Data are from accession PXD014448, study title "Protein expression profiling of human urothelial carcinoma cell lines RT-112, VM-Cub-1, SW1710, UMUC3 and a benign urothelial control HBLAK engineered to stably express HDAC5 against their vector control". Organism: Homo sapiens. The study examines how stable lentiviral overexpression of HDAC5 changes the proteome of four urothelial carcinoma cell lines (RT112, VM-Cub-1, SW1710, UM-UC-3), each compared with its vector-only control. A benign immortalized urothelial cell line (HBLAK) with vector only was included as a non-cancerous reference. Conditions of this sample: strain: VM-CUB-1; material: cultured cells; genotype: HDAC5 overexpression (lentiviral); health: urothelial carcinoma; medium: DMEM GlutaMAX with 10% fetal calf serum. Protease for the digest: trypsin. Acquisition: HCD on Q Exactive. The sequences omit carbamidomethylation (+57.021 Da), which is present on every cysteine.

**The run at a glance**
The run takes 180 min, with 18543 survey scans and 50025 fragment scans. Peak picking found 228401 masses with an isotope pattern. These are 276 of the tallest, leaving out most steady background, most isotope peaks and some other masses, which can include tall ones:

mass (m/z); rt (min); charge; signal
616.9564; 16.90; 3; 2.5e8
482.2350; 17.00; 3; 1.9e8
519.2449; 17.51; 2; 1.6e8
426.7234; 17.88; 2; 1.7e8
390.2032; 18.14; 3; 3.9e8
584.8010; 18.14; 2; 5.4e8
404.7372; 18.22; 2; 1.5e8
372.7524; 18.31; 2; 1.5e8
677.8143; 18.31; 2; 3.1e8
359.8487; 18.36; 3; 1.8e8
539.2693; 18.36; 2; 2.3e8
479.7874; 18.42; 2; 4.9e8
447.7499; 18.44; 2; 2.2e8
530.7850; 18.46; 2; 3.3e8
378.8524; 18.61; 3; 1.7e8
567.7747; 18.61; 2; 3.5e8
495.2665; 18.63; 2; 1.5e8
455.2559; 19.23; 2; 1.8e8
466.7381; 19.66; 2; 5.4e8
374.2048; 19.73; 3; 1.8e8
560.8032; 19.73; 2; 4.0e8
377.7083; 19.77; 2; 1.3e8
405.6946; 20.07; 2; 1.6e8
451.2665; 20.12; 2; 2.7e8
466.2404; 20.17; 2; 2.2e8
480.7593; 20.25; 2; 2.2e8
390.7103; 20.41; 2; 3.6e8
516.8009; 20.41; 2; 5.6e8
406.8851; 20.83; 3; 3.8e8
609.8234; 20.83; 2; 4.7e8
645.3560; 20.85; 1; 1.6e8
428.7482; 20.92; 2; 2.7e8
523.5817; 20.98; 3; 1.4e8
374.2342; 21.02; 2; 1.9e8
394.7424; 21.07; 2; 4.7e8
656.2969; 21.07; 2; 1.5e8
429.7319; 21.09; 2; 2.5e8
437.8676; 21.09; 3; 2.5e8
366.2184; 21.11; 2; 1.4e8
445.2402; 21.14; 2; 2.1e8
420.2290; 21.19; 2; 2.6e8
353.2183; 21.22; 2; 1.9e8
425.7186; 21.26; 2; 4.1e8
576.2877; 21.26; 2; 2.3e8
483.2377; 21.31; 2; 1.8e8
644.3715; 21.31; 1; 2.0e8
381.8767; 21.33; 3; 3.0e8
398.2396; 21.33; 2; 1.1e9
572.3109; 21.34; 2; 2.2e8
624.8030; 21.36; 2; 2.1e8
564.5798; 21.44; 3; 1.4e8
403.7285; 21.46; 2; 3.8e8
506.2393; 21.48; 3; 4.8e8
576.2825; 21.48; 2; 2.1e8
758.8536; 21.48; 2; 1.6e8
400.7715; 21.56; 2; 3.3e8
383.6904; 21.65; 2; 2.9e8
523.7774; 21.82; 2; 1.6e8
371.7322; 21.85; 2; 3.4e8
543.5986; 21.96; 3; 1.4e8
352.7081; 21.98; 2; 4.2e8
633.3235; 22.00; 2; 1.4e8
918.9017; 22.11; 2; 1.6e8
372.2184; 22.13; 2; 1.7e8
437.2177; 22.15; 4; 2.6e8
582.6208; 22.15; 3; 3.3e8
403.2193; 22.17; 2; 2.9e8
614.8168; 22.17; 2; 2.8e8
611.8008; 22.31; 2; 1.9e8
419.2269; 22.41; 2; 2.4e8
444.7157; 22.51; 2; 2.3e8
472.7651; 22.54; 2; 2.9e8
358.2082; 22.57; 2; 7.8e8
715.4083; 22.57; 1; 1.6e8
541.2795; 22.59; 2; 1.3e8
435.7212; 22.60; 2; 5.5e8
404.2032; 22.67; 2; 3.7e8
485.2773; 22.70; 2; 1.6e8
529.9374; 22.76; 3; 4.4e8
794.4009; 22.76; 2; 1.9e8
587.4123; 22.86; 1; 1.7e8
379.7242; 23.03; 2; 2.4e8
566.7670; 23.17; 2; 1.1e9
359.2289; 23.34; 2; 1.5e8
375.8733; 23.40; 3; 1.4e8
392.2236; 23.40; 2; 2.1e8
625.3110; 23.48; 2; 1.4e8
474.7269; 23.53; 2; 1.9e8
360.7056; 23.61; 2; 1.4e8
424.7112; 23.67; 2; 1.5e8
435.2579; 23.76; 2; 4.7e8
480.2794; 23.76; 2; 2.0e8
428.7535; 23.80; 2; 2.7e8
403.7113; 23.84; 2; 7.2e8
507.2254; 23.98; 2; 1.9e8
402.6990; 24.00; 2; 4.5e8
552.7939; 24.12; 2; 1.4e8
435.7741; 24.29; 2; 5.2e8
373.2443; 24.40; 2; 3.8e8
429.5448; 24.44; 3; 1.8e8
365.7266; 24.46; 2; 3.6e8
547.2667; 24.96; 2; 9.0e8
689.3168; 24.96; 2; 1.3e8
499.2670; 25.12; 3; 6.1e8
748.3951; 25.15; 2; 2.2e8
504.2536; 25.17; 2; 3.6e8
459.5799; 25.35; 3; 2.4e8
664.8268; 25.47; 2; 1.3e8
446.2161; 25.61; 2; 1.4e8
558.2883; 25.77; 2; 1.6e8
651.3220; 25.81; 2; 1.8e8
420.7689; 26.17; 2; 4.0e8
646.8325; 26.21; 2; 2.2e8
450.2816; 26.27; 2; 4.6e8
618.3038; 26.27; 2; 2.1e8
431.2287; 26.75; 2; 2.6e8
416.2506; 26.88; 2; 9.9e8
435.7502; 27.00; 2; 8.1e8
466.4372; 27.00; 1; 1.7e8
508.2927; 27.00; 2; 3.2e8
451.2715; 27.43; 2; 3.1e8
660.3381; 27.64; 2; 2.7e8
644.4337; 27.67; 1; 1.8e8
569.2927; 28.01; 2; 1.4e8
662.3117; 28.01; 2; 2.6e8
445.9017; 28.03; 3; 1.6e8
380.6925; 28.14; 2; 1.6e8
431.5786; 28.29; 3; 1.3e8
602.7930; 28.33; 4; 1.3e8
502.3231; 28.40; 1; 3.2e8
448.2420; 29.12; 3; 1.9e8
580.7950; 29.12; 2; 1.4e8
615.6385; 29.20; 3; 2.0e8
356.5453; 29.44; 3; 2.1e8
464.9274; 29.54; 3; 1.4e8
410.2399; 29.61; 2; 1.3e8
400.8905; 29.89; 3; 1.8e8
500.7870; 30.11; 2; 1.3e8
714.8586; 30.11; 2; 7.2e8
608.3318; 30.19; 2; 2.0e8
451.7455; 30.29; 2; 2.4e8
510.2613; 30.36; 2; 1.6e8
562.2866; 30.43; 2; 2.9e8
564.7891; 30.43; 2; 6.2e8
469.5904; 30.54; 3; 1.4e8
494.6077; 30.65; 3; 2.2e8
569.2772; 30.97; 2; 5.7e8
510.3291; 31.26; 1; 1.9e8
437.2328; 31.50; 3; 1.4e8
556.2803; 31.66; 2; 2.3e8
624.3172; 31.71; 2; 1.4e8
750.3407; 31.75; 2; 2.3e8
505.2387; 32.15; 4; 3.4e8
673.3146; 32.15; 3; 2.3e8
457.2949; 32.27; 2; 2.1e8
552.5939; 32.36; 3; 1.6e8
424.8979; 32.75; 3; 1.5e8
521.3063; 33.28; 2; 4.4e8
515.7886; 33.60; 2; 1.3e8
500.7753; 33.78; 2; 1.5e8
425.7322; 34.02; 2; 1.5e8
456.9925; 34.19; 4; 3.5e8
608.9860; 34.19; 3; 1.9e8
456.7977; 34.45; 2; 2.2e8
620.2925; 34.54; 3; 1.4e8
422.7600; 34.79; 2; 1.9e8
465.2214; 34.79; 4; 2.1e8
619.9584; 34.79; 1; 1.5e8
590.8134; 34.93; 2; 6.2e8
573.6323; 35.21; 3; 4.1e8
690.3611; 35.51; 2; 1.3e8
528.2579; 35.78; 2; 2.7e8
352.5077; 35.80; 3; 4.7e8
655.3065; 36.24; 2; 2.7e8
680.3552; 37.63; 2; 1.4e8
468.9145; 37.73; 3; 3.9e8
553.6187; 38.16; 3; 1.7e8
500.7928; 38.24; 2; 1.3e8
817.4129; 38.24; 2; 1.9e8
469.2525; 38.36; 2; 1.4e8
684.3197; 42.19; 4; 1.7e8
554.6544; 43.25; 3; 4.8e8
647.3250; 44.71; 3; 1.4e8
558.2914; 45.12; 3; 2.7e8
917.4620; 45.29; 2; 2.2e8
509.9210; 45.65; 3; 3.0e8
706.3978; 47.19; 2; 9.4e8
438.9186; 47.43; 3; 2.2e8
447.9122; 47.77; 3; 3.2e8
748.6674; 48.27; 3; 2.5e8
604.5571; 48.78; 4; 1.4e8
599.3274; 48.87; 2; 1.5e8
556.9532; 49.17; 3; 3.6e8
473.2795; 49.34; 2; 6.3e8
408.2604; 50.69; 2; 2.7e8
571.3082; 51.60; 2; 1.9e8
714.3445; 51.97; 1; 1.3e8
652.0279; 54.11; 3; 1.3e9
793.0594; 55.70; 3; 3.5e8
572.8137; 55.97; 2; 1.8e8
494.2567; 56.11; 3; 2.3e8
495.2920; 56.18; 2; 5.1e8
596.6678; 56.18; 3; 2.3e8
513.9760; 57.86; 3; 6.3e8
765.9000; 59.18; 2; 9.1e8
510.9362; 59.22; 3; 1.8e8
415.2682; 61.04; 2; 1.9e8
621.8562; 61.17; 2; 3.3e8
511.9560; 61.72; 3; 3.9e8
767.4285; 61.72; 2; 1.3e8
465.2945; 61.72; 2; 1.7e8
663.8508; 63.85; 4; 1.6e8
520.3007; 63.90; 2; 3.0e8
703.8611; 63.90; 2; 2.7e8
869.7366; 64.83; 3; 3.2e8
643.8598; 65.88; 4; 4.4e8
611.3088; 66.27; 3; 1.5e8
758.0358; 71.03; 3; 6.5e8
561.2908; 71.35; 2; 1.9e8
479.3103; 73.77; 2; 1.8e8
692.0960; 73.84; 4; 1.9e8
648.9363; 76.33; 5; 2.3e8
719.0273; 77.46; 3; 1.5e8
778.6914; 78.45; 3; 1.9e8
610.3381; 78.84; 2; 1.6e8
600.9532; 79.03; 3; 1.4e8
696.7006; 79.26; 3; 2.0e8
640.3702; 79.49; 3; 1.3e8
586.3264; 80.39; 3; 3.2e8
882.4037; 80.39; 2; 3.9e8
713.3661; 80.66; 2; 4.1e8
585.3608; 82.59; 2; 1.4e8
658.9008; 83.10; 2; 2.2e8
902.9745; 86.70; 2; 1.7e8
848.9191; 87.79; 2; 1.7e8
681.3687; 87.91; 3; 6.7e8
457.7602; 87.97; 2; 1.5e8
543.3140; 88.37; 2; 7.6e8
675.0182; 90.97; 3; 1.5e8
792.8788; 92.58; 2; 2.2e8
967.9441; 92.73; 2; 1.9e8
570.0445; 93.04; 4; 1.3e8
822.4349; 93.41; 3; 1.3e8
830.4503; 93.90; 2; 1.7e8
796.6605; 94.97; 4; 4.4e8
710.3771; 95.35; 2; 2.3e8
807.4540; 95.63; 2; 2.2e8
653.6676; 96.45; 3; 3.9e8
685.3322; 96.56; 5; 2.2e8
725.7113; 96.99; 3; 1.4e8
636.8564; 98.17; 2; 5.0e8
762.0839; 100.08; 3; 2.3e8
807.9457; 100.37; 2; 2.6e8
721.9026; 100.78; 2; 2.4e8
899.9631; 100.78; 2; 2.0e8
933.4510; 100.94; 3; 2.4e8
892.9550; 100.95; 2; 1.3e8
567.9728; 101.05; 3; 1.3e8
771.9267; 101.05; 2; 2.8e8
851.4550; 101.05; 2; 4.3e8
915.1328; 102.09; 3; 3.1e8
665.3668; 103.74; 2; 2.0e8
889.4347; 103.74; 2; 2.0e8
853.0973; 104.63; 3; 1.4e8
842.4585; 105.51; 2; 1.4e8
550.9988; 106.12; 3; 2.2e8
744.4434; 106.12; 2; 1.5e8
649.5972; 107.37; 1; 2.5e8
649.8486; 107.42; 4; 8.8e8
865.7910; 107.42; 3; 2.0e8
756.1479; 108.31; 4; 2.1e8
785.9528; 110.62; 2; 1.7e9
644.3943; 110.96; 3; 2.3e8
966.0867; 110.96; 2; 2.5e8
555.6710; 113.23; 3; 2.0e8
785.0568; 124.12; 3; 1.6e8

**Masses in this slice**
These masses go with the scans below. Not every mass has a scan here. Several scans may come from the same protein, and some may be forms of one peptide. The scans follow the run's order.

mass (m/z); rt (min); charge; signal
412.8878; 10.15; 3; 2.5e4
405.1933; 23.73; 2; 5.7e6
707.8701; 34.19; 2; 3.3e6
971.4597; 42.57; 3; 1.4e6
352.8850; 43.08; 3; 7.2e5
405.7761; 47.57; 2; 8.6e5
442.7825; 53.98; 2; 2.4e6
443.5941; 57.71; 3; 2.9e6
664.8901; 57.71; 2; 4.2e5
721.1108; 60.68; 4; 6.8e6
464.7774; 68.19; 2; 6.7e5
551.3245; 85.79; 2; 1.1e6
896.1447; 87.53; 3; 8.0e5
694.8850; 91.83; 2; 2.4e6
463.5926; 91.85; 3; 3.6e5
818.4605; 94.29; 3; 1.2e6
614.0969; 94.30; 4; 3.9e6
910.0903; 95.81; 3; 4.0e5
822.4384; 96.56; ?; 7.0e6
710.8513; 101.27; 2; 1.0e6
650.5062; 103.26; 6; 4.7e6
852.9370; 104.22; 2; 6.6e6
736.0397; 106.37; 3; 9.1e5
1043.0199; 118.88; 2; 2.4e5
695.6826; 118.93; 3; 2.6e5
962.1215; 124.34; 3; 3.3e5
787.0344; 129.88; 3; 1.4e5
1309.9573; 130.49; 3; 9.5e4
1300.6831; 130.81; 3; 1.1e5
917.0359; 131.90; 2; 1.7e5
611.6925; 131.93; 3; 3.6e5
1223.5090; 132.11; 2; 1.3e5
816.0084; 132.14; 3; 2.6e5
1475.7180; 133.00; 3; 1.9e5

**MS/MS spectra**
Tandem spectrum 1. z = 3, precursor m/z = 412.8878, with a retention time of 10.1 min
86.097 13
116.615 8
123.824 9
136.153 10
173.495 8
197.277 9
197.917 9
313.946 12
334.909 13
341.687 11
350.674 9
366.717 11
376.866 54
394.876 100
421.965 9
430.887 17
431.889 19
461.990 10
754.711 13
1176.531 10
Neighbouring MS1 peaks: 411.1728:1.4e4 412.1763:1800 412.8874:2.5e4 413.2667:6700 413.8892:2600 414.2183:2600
Ions assigned:
- immonium L/I, 86.097
What it could be:
* ELEQSLLFEK with an M+1 precursor (45%)
* another sequence or form (55%)
Protein: CAP-Gly domain-containing linker protein 1 (CLIP1, P30622), if the peptide is right

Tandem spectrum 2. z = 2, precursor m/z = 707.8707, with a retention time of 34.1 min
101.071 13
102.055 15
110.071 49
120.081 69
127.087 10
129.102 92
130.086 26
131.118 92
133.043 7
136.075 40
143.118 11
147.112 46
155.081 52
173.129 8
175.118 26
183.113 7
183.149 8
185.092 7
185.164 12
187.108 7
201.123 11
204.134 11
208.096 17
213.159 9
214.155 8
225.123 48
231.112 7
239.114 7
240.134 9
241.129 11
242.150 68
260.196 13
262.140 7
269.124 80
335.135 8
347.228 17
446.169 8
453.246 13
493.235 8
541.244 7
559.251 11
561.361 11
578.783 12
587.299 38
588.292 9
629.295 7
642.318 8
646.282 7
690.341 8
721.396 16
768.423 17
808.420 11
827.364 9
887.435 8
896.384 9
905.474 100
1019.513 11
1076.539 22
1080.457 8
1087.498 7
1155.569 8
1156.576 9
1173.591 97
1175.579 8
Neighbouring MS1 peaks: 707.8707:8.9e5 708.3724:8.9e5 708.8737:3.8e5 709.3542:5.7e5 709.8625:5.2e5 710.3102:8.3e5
Ions assigned:
- y1, 147.112
- y2, 260.196
- y3, 347.228
- y5, 561.361
- y6, 721.396
- y7, 808.420
- y8, 905.474
- y8 2+, 453.246
- y9, 1019.513
- y10, 1076.539
- y11, 1173.591
- y11 2+, 587.299
- b2, 242.150
- y1-H2O, 129.102
- y1-NH3, 130.086
- y11-NH3 2+, 578.783
- y12-H2O 2+, 642.318
- b2-NH3, 225.123
- b5-NH3, 493.235
- a2, 214.155
- internal-PG-CO, 127.087
- internal-PG, 155.081
- internal-LS-CO, 173.129
- internal-LS-H2O, 183.113
- internal-PS, 185.092
- internal-LS, 201.123
- internal-PGN, 269.124
- internal-PSCT, 446.169
- internal-PSCTL, 559.251
- internal-PSCTLS, 646.282
- immonium Q, 101.071
- immonium C(cam), 133.043
What it could be:
* IQPGNPSCTLSLK (99%)
Protein: a variant or close relative of AP-1 complex subunit beta-1 (AP1B1, Q10567)

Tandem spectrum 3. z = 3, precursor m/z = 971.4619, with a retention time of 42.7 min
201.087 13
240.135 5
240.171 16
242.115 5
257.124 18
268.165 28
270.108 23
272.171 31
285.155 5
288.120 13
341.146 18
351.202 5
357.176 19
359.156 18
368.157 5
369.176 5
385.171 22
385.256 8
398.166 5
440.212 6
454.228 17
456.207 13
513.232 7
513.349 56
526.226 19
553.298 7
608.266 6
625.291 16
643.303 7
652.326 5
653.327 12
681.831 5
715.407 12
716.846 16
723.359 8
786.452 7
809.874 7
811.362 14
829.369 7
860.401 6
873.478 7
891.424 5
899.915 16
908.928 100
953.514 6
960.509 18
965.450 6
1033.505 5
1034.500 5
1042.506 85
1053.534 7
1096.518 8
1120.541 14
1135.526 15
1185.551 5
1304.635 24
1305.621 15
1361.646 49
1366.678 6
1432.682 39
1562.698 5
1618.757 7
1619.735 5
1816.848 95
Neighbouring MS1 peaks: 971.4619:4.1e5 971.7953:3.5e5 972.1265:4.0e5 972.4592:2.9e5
Ions assigned:
- y2, 272.171
- y3, 385.256
- y4, 513.349
- y6, 715.407
- y7, 786.452
- y8, 873.478
- y9, 960.509
- y10, 1120.541
- y12, 1304.635
- y13, 1361.646
- y14, 1432.682
- y14 2+, 716.846
- y16, 1618.757
- y16 2+, 809.874
- y17 2+, 860.401
- y18, 1816.848
- y18 2+, 908.928
- y21 2+, 1042.506
- y23 2+, 1135.526
- b3, 288.120
- b4, 359.156
- b7, 643.303
- b9, 829.369
- b12, 1096.518
- y18-H2O 2+, 899.915
- y21-H2O 2+, 1033.505
- b3-H2O, 270.108
- b4-H2O, 341.146
- b5-H2O, 398.166
- b6-H2O, 526.226
- b7-H2O, 625.291
- b9-H2O, 811.362
- p-H2O 3+, 965.450
- internal-EA, 201.087
- internal-GPS, 242.115
- internal-AGQ, 257.124
- internal-PGI, 268.165
- internal-GQV, 285.155
- internal-PTGE, 385.171
- internal-PTGEA, 456.207
- internal-PTGEAG, 513.232
What it could be:
* GTEAGQVGEPGIPTGEAGPSCSSASDKLPR (99%)
Protein: Protein phosphatase 1G (PPM1G, O15355)

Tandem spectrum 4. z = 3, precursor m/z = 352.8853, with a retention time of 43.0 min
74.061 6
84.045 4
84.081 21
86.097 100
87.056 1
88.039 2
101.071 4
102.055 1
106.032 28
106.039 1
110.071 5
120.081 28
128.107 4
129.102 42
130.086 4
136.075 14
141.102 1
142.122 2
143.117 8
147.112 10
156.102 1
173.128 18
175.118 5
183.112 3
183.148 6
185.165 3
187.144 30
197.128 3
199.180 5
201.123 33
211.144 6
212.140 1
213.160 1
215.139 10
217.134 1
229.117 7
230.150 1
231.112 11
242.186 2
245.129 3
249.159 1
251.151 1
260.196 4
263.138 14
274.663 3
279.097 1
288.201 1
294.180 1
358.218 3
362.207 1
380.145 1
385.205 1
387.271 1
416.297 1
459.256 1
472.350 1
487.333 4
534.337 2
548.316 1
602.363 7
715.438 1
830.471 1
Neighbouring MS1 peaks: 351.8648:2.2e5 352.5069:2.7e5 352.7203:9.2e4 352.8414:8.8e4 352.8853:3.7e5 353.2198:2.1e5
Ions assigned:
- y1, 147.112
- y1 2+, 74.061
- y3, 416.297
- y4, 487.333
- y5, 602.363
- y6, 715.438
- y7, 830.471
- y1-H2O, 129.102
- y1-NH3, 130.086
- a2, 199.180
- immonium K-NH3, 84.081
- immonium L/I, 86.097
- immonium D, 88.039
What it could be:
* LLDLDALRK (98%)
Protein: CAP-Gly domain-containing linker protein 1 (CLIP1, P30622)

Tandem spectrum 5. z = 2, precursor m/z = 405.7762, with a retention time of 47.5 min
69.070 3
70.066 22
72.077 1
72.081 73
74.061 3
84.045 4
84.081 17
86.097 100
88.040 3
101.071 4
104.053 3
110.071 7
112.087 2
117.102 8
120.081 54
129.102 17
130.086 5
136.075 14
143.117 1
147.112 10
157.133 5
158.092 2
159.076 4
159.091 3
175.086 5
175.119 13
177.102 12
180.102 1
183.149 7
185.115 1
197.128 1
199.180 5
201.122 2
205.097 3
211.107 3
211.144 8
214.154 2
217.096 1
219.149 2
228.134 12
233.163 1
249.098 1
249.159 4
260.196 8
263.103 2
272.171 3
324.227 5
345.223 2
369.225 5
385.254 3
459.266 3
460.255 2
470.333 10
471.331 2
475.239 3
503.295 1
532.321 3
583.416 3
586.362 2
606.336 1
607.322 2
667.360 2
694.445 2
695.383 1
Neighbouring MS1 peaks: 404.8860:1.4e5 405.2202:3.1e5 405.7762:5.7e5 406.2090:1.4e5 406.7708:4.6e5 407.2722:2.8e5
Ions assigned: nothing assigned
What it could be: unassigned

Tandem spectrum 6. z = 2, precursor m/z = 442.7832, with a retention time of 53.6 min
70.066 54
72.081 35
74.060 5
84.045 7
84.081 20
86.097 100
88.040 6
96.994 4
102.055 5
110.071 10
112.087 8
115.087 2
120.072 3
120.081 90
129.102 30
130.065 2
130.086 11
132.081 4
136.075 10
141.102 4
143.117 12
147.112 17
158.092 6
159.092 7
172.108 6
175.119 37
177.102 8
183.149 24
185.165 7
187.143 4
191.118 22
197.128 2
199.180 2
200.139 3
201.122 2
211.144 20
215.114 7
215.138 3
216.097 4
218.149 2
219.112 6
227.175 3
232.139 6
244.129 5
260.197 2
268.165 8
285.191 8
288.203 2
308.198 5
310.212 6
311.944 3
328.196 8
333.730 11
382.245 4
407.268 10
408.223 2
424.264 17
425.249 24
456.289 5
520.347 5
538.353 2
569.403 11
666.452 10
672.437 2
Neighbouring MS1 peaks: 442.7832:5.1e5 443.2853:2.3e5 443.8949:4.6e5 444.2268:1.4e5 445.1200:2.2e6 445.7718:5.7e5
Ions assigned:
- y1, 147.112
- y2, 260.197
- y5, 569.403
- y6, 666.452
- y6 2+, 333.730
- b2, 219.112
- y1-H2O, 129.102
- y1-NH3, 130.086
- a2, 191.118
- internal-PL-CO, 183.149
- internal-PL, 211.144
- internal-PPL, 308.198
- internal-PLV, 310.212
- internal-PPLVI, 520.347
- immonium P, 70.066
- immonium V, 72.081
- immonium K-NH3, 84.081
- immonium L/I, 86.097
- immonium F, 120.081
What it could be:
* FAPPLVIK (85%)
* another sequence or form (15%)
Protein: Ornithine aminotransferase, mitochondrial (OAT, P04181)

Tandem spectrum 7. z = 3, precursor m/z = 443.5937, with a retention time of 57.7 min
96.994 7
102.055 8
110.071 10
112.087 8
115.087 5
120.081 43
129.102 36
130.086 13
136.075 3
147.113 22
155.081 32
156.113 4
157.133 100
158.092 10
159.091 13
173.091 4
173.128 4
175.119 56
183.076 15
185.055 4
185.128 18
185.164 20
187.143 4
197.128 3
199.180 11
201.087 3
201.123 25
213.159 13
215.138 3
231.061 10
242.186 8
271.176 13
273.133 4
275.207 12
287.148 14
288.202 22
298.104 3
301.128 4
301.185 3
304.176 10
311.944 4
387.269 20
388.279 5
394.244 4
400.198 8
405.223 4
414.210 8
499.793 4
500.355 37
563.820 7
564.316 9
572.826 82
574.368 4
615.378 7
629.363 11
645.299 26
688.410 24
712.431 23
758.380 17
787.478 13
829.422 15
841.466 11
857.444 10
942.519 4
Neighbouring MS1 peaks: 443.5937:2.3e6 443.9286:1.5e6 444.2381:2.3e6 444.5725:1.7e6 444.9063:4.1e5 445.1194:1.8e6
Ions assigned:
- y1, 175.119
- y2, 288.202
- y3, 387.269
- y4, 500.355
- y5, 615.378
- y6, 712.431
- y7, 841.466
- y9 2+, 572.826
- y10 2+, 629.363
- b2, 185.128
- b7, 829.422
- b8, 942.519
- y1-NH3, 158.092
- y2-NH3, 271.176
- y9-H2O 2+, 563.820
- y9-NH3 2+, 564.316
- a2, 157.133
- internal-LV-CO, 185.164
- internal-LV, 213.159
- internal-FR, 304.176
- immonium R-NH3, 112.087
- immonium F, 120.081
What it could be:
* ALFRQ[Deamidated]PDLVLR (98%)
Protein: Gem-associated protein 4 (GEMIN4, P57678)

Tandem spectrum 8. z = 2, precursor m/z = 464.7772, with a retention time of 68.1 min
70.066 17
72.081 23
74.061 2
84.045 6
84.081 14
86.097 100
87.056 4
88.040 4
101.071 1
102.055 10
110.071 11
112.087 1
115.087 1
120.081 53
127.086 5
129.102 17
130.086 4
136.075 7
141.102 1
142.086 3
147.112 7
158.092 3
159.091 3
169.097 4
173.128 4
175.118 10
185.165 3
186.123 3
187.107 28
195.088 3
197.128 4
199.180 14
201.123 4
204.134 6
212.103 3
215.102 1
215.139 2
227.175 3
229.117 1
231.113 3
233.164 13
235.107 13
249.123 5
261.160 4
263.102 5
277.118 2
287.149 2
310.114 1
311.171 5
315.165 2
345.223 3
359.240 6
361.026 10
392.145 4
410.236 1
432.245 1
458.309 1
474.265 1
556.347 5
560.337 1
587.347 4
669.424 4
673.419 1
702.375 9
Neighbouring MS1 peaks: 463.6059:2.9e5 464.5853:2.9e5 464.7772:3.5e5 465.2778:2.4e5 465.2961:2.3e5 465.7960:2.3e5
Against scan 4, the neutral mass is about 128.09 Da lighter. Moved by the same mass: scan 4's y4 to 359.240 (y3 here), y5 to 474.265 (y4 here), y6 to 587.347 (y5 here), y7 to 702.375 (y6 here).
Ions assigned:
- y1, 175.118
- y3, 359.240
- y4, 474.265
- y5, 587.347
- y6, 702.375
- b2, 227.175
- y1-NH3, 158.092
- a2, 199.180
- immonium L/I, 86.097
- immonium D, 88.040
- immonium R-NH3, 112.087
What it could be:
* LLDLDALR (99%)
Protein: CAP-Gly domain-containing linker protein 1 (CLIP1, P30622)

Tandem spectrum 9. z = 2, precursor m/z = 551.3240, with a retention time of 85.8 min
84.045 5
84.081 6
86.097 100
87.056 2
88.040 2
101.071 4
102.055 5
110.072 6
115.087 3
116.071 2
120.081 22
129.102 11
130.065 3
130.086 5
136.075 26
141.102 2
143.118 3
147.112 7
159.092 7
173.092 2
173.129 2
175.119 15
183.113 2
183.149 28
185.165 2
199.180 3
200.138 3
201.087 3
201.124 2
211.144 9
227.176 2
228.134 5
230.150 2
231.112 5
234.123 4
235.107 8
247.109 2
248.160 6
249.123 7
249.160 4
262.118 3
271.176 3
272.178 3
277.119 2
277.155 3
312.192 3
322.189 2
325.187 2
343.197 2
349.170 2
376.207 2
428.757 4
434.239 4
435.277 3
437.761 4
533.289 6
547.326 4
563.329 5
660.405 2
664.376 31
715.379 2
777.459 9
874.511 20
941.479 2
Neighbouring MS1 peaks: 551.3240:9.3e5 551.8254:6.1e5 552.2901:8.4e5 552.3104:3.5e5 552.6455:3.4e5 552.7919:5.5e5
Ions assigned:
- y1, 175.119
- y2, 322.189
- y3, 435.277
- y4, 563.329
- y5, 664.376
- y6, 777.459
- y7, 874.511
- y7 2+, 437.761
- b3, 228.134
- b4, 325.187
- y7-H2O 2+, 428.757
- a2, 87.056
- a3, 200.138
- internal-LP-CO, 183.149
- internal-LP, 211.144
- internal-PIT, 312.192
- internal-ITQ, 343.197
- immonium Q-NH3, 84.045
- immonium L/I, 86.097
- immonium Q, 101.071
- immonium F, 120.081
What it could be:
* GGLPITQLFR (99%)
Protein: AP-1 complex subunit gamma-like 2 (AP1G2, O75843)

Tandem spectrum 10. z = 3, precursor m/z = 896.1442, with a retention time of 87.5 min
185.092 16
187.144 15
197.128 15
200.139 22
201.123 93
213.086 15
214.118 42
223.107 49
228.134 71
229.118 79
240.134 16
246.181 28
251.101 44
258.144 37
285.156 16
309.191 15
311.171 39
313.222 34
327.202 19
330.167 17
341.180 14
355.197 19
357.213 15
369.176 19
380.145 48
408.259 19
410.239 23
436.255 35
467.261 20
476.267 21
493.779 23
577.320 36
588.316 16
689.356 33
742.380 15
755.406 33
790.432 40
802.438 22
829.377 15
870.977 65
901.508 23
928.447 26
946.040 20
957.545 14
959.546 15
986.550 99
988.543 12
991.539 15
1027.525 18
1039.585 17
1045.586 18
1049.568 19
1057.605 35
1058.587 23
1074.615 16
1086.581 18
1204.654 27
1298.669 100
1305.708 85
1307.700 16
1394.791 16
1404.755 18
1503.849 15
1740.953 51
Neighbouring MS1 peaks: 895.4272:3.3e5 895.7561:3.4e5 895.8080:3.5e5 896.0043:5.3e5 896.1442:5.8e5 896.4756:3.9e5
Ions assigned:
- y8, 986.550
- y8 2+, 493.779
- b2, 201.123
- b19 2+, 1027.525
- y2-H2O, 258.144
- y10-NH3 2+, 577.320
- y13-NH3 2+, 802.438
- b4-H2O, 341.180
What it could be:
* SLASVSYAAVDFFRPSAQRLIEEK with an M+2 precursor (35%)
* another sequence or form (65%)
Protein: ATP-dependent RNA helicase DDX50 (DDX50, Q9BQ39), if the peptide is right

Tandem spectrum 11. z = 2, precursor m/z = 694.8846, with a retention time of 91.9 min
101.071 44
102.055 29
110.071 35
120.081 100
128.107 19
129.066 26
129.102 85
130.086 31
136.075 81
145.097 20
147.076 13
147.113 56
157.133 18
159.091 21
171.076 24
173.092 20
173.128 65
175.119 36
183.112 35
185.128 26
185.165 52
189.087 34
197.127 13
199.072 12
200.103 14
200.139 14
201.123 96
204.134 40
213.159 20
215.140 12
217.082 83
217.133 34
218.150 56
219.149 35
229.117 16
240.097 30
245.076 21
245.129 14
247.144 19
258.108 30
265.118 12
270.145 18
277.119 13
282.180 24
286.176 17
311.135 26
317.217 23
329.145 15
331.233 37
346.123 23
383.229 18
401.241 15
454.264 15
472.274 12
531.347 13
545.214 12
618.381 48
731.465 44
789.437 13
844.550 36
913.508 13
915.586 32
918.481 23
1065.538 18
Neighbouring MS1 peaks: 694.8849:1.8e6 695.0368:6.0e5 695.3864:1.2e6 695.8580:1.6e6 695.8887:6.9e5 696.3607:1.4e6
Ions assigned:
- y1, 147.113
- y2, 218.150
- y3, 331.233
- y5, 531.347
- y6, 618.381
- y7, 731.465
- y8, 844.550
- y9, 915.586
- b2, 217.082
- b3, 346.123
- b5, 545.214
- y1-H2O, 129.102
- y1-NH3, 130.086
- y2-H2O, 200.139
- y2-NH3, 201.123
- b2-H2O, 199.072
- a2, 189.087
- internal-EQA-H2O, 311.135
- internal-EQA, 329.145
- internal-LLSS, 401.241
- immonium Q, 101.071
- immonium E, 102.055
What it could be:
* TDEQALLSSILAK (99%)
Protein: Ragulator complex protein LAMTOR1 (LAMTOR1, Q6IAA8)

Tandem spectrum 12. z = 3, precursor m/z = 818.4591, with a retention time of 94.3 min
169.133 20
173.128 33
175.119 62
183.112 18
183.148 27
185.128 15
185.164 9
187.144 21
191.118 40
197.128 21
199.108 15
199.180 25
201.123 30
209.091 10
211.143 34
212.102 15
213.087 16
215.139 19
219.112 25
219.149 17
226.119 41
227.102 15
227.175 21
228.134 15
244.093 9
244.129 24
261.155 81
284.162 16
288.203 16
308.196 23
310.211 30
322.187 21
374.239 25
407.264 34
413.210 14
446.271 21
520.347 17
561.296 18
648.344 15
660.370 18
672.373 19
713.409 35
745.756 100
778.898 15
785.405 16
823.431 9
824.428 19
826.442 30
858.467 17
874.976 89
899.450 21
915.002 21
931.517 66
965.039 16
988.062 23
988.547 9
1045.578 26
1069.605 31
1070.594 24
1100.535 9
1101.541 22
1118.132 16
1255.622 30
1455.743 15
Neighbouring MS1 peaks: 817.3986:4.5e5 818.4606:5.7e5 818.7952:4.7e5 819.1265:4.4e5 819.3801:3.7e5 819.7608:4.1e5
Ions assigned:
- y2, 261.155
- y3, 374.239
- y11 2+, 672.373
- y14 2+, 858.467
- y15 2+, 915.002
- y18 2+, 1069.605
- y18 3+, 713.409
- y19 2+, 1118.132
- y19 3+, 745.756
- b2, 219.112
- y2-NH3, 244.129
- y13-H2O 2+, 785.405
- a2, 191.118
- internal-PPL, 308.196
- internal-PLV, 310.211
- internal-PPLV, 407.264
- internal-PPLVI, 520.347
What it could be:
* FAPPLVIKEDELRESIEIINK (90%)
Protein: Ornithine aminotransferase, mitochondrial (OAT, P04181)

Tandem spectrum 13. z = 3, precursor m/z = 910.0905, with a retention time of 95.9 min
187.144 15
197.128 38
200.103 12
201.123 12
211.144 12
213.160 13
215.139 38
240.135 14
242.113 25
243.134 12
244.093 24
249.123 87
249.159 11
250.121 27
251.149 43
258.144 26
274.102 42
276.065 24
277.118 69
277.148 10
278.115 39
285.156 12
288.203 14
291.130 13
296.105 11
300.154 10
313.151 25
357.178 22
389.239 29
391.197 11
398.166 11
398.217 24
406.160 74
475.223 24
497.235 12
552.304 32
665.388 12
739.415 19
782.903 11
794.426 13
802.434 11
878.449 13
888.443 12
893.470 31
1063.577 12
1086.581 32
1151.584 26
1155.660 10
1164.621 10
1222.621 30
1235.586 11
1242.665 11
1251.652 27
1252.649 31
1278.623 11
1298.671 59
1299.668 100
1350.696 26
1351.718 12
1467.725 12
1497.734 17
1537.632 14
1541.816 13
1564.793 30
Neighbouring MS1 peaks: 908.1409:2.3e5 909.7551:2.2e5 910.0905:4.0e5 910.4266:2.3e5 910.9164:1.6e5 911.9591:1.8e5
Ions assigned:
- y3, 389.239
- y4, 552.304
- y5, 665.388
- y6, 794.426
- y9, 1151.584
- y10, 1222.621
- b3, 274.102
- y2-H2O, 258.144
What it could be:
* SADCYNEIYNFKAEEVELYLEK with an M+1 precursor (75%)
* SADCYNEIYN[Deamidated]FKAEEVELYLEK (10%)
Protein: Transmembrane protein 87A (TMEM87A, Q8NBN3)

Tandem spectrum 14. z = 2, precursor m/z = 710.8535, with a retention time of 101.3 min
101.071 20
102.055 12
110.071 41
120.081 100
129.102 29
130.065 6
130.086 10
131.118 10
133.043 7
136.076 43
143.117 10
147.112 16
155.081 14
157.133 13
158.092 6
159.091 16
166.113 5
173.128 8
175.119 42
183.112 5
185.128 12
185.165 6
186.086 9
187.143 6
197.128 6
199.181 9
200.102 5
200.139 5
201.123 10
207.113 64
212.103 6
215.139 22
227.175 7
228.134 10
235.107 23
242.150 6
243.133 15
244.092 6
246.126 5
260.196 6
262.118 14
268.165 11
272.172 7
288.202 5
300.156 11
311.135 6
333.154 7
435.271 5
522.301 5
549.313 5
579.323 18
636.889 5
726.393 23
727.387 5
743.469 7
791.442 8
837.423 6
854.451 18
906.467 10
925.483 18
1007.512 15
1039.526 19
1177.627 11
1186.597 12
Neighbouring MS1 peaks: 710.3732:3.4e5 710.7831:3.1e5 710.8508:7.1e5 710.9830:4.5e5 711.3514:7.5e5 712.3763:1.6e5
Ions assigned:
- y1, 175.119
- y3, 435.271
- y4, 522.301
- y5, 579.323
- y6, 726.393
- y7, 854.451
- y8, 925.483
- y9, 1039.526
- y10, 1186.597
- b2, 235.107
- y1-NH3, 158.092
- y7-NH3, 837.423
- a2, 207.113
- internal-FNA, 333.154
- immonium Q, 101.071
- immonium F, 120.081
What it could be:
* SFFNAQFGSLFR (99%)
Protein: 5'-nucleotidase domain-containing protein 3 (NT5DC3, Q86UY8)

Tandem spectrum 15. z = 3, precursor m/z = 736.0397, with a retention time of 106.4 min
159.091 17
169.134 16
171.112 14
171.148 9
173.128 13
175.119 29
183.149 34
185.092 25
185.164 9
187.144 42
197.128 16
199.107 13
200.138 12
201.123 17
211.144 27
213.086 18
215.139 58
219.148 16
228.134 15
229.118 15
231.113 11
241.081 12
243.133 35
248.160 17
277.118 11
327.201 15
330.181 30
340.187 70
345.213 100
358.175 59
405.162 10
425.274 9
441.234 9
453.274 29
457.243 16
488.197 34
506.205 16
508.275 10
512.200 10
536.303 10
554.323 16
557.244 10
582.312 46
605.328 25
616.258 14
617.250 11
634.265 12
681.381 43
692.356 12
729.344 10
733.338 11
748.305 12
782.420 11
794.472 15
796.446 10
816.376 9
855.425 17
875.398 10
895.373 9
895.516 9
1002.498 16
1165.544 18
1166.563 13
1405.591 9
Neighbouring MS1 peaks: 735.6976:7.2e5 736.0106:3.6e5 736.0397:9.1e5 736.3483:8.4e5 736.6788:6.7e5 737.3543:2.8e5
Ions assigned: nothing assigned
What it could be: not identified

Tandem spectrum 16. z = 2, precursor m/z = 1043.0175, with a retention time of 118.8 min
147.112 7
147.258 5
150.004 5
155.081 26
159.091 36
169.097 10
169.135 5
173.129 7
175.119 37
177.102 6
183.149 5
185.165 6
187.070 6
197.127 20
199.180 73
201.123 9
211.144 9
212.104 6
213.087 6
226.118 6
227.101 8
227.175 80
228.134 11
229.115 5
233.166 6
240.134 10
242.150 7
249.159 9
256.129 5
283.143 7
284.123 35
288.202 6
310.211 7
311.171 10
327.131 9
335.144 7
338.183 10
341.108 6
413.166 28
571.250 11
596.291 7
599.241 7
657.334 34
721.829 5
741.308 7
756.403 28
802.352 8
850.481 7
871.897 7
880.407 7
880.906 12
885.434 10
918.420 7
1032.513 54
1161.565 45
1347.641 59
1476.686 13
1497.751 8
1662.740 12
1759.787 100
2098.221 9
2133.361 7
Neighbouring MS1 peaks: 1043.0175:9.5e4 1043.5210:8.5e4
Ions assigned:
- y1, 175.119
- y2, 338.183
- y5, 657.334
- y6, 756.403
- y7, 885.434
- y8, 1032.513
- y9, 1161.565
- y10, 1347.641
- y11, 1476.686
- y13, 1662.740
- y14, 1759.787
- y14 2+, 880.407
- b2, 227.175
- y14-NH3 2+, 871.897
- a2, 199.180
- internal-PG, 155.081
- internal-VP-CO, 169.135
- internal-VT-CO, 173.129
- internal-GE, 187.070
- internal-VP, 197.127
- internal-VT, 201.123
- internal-PGE, 284.123
- internal-LVP, 310.211
- internal-PGEE, 413.166
- internal-PGEEW, 599.241
- immonium W, 159.091
- y14 2+ iso1, 880.906
What it could be:
* LLVPGEEWEFEVTAFYR (99%)
Protein: Interferon regulatory factor 3 (IRF3, Q14653)

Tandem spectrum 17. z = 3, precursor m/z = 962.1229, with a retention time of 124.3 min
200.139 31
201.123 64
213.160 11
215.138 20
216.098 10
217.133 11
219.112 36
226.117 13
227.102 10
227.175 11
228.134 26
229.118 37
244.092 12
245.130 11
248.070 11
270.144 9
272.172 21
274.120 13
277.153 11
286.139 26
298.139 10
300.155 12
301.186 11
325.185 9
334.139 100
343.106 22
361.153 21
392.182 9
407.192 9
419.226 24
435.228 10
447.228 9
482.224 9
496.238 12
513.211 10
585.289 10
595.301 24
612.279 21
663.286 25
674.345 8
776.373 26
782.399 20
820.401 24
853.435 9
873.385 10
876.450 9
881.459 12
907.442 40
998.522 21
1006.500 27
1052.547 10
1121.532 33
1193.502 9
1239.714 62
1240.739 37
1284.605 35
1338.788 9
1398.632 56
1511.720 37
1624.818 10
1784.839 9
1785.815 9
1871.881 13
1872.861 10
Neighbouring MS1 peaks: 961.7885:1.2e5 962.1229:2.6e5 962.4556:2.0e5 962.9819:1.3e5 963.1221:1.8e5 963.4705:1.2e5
Ions assigned:
- y2, 272.172
- y3, 435.228
- y6, 820.401
- y7, 907.442
- y8, 1006.500
- y9, 1121.532
- y10, 1284.605
- y11, 1398.632
- y12, 1511.720
- y13, 1624.818
- y14, 1784.839
- y15, 1871.881
- b2, 219.112
- b3, 334.139
- b4, 447.228
- a4, 419.226
- internal-ADI, 300.155
- internal-LSC, 361.153
- internal-DIY, 392.182
What it could be:
* FADIYMASLSCLLNYDVSHTFYPR with an M+1 precursor (99%)
Protein: 5'-nucleotidase domain-containing protein 3 (NT5DC3, Q86UY8)

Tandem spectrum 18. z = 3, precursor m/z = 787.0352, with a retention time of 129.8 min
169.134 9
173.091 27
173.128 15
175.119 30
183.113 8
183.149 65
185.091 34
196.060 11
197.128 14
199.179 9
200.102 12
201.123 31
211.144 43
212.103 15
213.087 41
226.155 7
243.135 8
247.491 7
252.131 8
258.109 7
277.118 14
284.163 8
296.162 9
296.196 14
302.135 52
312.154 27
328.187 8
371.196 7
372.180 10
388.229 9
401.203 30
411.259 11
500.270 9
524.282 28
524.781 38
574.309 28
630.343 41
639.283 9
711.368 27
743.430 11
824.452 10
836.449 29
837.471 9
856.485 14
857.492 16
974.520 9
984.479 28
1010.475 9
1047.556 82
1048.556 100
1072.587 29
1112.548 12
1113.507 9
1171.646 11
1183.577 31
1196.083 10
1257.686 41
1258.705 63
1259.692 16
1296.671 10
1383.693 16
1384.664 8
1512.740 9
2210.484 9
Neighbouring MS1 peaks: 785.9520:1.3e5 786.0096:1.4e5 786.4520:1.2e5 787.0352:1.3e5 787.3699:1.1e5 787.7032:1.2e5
Ions assigned:
- y1, 175.119
- y3, 388.229
- y4, 574.309
- y5, 711.368
- y6, 824.452
- y7, 984.479
- y8, 1112.548
- y9, 1183.577
- y10, 1296.671
- y11, 1383.693
- y12, 1512.740
- b2, 213.087
- b3, 312.154
- a2, 185.091
- a3, 284.163
- internal-VSD, 302.135
- internal-ESLA, 401.203
What it could be:
* DPVSDWFESLAQCLHWNVR (99%)
Protein: NAD kinase (NADK, O95544)

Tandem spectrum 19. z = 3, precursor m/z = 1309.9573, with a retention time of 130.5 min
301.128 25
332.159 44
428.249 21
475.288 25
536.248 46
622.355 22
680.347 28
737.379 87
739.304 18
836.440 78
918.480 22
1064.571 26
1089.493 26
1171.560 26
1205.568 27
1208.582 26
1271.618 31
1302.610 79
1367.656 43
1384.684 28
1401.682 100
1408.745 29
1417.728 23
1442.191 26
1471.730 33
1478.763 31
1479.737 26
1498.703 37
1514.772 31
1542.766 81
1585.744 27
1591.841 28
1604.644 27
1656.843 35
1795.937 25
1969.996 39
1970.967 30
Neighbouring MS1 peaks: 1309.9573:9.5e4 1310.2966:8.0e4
Ions assigned:
- y4, 475.288
- y5, 622.355
- y6, 737.379
- y7, 836.440
- y9, 1064.571
- y12, 1367.656
- y13, 1498.703
- y27 2+, 1585.744
- b10, 1171.560
- b11, 1302.610
- b12, 1401.682
- b13, 1514.772
- y8-NH3, 918.480
- internal-WN, 301.128
What it could be:
* VLTLTDDHEFMVIACDGIWNVMSSQ[Deamidated]EVVDFIQSK (85%)
* another sequence or form (15%)
Protein: Protein phosphatase 1G (PPM1G, O15355)

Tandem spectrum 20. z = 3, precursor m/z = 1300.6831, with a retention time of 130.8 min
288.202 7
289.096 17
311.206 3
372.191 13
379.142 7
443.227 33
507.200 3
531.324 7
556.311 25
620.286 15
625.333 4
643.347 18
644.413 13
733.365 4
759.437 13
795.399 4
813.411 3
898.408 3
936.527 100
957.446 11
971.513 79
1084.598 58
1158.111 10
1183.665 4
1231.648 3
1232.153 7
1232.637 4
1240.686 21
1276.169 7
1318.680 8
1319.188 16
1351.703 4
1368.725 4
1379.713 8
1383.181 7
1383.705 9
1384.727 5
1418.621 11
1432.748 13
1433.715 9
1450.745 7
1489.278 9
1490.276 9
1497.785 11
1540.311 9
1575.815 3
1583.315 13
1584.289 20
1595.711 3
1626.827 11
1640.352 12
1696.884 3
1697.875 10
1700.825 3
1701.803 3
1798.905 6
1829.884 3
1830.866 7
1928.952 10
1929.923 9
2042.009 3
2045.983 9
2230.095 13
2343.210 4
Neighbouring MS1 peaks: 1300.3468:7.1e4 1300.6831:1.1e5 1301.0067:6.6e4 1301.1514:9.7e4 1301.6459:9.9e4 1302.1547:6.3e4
Ions assigned:
- y2, 288.202
- y7, 936.527
- y21 2+, 1158.111
- y22 2+, 1231.648
- y24 2+, 1318.680
- y27 2+, 1489.278
- y29 2+, 1583.315
- b3, 379.142
- b4, 507.200
- b5, 620.286
- b6, 733.365
- y22 2+ iso1, 1232.153
- y24 2+ iso1, 1319.188
What it could be:
* AFCQLISTLVESSFPSNLGAGLRPPGFDPYLQFLR with an M+2 precursor (90%)
Protein: Nuclear pore complex protein Nup205 (NUP205, Q92621)

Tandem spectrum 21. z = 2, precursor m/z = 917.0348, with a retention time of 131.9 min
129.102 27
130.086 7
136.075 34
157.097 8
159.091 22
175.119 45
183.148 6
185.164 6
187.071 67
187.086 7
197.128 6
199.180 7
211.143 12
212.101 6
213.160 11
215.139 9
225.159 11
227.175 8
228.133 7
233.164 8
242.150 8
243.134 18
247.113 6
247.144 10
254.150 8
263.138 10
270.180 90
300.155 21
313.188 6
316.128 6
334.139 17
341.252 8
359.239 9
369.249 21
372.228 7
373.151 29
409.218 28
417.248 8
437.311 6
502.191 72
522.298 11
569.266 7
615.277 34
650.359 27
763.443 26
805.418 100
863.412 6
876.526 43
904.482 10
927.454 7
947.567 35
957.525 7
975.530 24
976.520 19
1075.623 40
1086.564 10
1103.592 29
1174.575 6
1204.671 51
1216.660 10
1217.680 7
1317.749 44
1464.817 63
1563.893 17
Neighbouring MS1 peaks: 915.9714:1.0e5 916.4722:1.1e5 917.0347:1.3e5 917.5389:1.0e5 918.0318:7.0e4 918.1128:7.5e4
Ions assigned:
- y1, 175.119
- y3, 359.239
- y4, 522.298
- y5, 650.359
- y6, 763.443
- y7, 876.526
- y8, 947.567
- y9, 1075.623
- y10, 1204.671
- y11, 1317.749
- y12, 1464.817
- y13, 1563.893
- b2, 157.097
- b3, 270.180
- b4, 369.249
- a2, 129.102
- a4, 341.252
- internal-VL-CO, 185.164
- internal-LI-CO, 199.180
- internal-VL, 213.160
- internal-LE-CO, 215.139
- internal-LI, 227.175
- internal-IQ, 242.150
- internal-LE, 243.134
- internal-VF, 247.144
- internal-QAL, 313.188
- immonium Y, 136.075
What it could be:
* GVLVFLEQALIQYALR (99%)
Protein: Serine--tRNA ligase, cytoplasmic (SARS1, P49591)

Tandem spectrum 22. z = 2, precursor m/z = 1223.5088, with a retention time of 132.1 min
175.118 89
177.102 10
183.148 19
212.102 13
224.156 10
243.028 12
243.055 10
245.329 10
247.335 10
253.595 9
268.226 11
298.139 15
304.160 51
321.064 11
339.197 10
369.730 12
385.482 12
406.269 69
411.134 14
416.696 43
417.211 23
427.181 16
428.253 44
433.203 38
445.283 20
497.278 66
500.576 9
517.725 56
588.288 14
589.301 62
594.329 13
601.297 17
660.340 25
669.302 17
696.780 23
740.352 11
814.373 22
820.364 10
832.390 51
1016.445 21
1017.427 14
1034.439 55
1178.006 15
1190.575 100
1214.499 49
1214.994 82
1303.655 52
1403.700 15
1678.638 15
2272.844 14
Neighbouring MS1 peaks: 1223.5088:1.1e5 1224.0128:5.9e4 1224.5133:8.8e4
Ions assigned:
- y1, 175.118
- y2, 304.160
- y3, 433.203
- y4, 589.301
- y6, 832.390
- y8, 1034.439
- y11 2+, 696.780
- b1, 268.226
- b2, 428.253
- b3, 588.288
- y6-H2O, 814.373
- y8-H2O, 1016.445
- y8-NH3, 1017.427
- y14-NH3, 1678.638
- b5-H2O, 820.364
- p-H2O 2+, 1214.499
- p-NH3 2+, 1214.994
- internal-CYS, 411.134
What it could be:
* [Myristoyl]-GCCYSSENEDSDQDREER (90%)
Protein: Ragulator complex protein LAMTOR1 (LAMTOR1, Q6IAA8)

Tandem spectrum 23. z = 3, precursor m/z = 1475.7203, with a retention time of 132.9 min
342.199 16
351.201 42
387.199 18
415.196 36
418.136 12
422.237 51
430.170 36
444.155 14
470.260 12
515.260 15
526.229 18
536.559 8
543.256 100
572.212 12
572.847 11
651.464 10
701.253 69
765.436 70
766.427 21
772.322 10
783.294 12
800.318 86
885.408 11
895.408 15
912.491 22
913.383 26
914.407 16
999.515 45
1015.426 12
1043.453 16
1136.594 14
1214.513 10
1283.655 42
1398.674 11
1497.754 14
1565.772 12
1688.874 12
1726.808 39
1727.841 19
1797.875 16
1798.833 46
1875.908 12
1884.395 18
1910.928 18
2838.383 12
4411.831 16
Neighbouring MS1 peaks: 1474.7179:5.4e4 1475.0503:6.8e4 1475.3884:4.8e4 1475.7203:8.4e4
Ions assigned:
- y3, 351.201
- y4, 422.237
- y7, 765.436
- y8, 912.491
- y9, 999.515
- y10, 1136.594
- y11, 1283.655
- y12, 1398.674
- y13, 1497.754
- y15, 1726.808
- y16, 1797.875
- y17, 1910.928
- y34 2+, 1884.395
- b4, 543.256
- b15, 1798.833
- y26-NH3, 2838.383
- y34-NH3 2+, 1875.908
- b4-NH3, 526.229
- a4, 515.260
- internal-EVI, 342.199
- internal-WDI, 415.196
- internal-ECQ, 418.136
- internal-QWD, 430.170
- internal-PGEC, 444.155
- internal-QEVI, 470.260
- internal-PGECQ, 572.212
- internal-PGECQE, 701.253
What it could be:
* LQWDIPGECQEVIETSLN[Deamidated]TANLLANDVDFHSFPFVAFGK with an M+2 precursor (35%)
* LQWDIPGECQEVIETSLNTAN[Deamidated]LLANDVDFHSFPFVAFGK with an M+2 precursor (30%)
* LQWDIPGECQEVIETSLNTANLLANDVDFHSFPFVAFGK with an M+3 precursor (15%)
* LQWDIPGECQ[Deamidated]EVIETSLNTANLLANDVDFHSFPFVAFGK with an M+2 precursor (10%)
Protein: Carnitine O-palmitoyltransferase 1, liver isoform (CPT1A, P50416)

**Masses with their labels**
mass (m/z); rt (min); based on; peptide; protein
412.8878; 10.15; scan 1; ELEQSLLFEK with an M+1 precursor (only a guess); CLIP1, if the peptide is right
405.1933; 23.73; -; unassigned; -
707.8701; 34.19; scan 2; IQPGNPSCTLSLK; a variant or close relative of AP1B1
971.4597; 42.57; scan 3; GTEAGQVGEPGIPTGEAGPSCSSASDKLPR; PPM1G
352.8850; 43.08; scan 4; LLDLDALRK; CLIP1
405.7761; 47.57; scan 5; unassigned; -
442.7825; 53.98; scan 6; FAPPLVIK; OAT
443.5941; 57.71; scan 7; ALFRQ[Deamidated]PDLVLR; GEMIN4
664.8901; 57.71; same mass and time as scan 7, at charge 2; ALFRQ[Deamidated]PDLVLR; GEMIN4
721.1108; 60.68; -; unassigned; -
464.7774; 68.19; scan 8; LLDLDALR; CLIP1
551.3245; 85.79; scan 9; GGLPITQLFR; AP1G2
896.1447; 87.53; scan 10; SLASVSYAAVDFFRPSAQRLIEEK with an M+2 precursor (only a guess); DDX50, if the peptide is right
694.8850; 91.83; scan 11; TDEQALLSSILAK; LAMTOR1
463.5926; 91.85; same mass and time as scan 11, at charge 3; TDEQALLSSILAK; LAMTOR1
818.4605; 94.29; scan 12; FAPPLVIKEDELRESIEIINK; OAT
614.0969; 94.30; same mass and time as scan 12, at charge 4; FAPPLVIKEDELRESIEIINK; OAT
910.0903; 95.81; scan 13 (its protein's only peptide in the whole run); SADCYNEIYNFKAEEVELYLEK with an M+1 precursor (uncertain); TMEM87A (rests on one peptide)
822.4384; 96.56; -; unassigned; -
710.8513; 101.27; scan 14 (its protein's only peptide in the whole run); SFFNAQFGSLFR; NT5DC3 (rests on one peptide)
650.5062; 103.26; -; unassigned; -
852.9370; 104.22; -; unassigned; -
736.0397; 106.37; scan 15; unassigned; -
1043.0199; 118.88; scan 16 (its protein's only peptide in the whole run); LLVPGEEWEFEVTAFYR; IRF3 (rests on one peptide)
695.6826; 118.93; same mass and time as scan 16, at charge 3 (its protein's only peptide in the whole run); LLVPGEEWEFEVTAFYR; IRF3 (rests on one peptide)
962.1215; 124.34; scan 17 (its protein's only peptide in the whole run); FADIYMASLSCLLNYDVSHTFYPR with an M+1 precursor; NT5DC3 (rests on one peptide)
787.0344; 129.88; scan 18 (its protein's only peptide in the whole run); DPVSDWFESLAQCLHWNVR; NADK (rests on one peptide)
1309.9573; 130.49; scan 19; VLTLTDDHEFMVIACDGIWNVMSSQ[Deamidated]EVVDFIQSK; PPM1G
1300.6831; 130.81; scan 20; AFCQLISTLVESSFPSNLGAGLRPPGFDPYLQFLR with an M+2 precursor; NUP205
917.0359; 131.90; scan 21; GVLVFLEQALIQYALR; SARS1
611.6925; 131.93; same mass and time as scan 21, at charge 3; GVLVFLEQALIQYALR; SARS1
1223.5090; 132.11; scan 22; [Myristoyl]-GCCYSSENEDSDQDREER; LAMTOR1
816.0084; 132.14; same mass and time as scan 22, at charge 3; [Myristoyl]-GCCYSSENEDSDQDREER; LAMTOR1
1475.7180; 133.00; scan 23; LQWDIPGECQEVIETSLN[Deamidated]TANLLANDVDFHSFPFVAFGK with an M+2 precursor (uncertain); CPT1A

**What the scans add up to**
- Scans 3 and 19: 2 peptides of Protein phosphatase 1G (PPM1G, O15355). These scans cover residues 221-250 and 426-459 of its 546 residues.
- Scans 4 and 8: 2 peptides of CAP-Gly domain-containing linker protein 1 (CLIP1, P30622). These scans cover residues 773-781 of its 1438 residues. Scan 1 may belong here too.
- Scans 6 and 12: 2 peptides of Ornithine aminotransferase, mitochondrial (OAT, P04181). These scans cover residues 414-434 of its 439 residues.
- Scans 11 and 22: 2 peptides of Ragulator complex protein LAMTOR1 (LAMTOR1, Q6IAA8). These scans cover residues 2-19 and 48-60 of its 161 residues.
- Scans 14 and 17: 2 peptides of 5'-nucleotidase domain-containing protein 3 (NT5DC3, Q86UY8). These scans cover residues 470-481 and 496-519 of its 548 residues.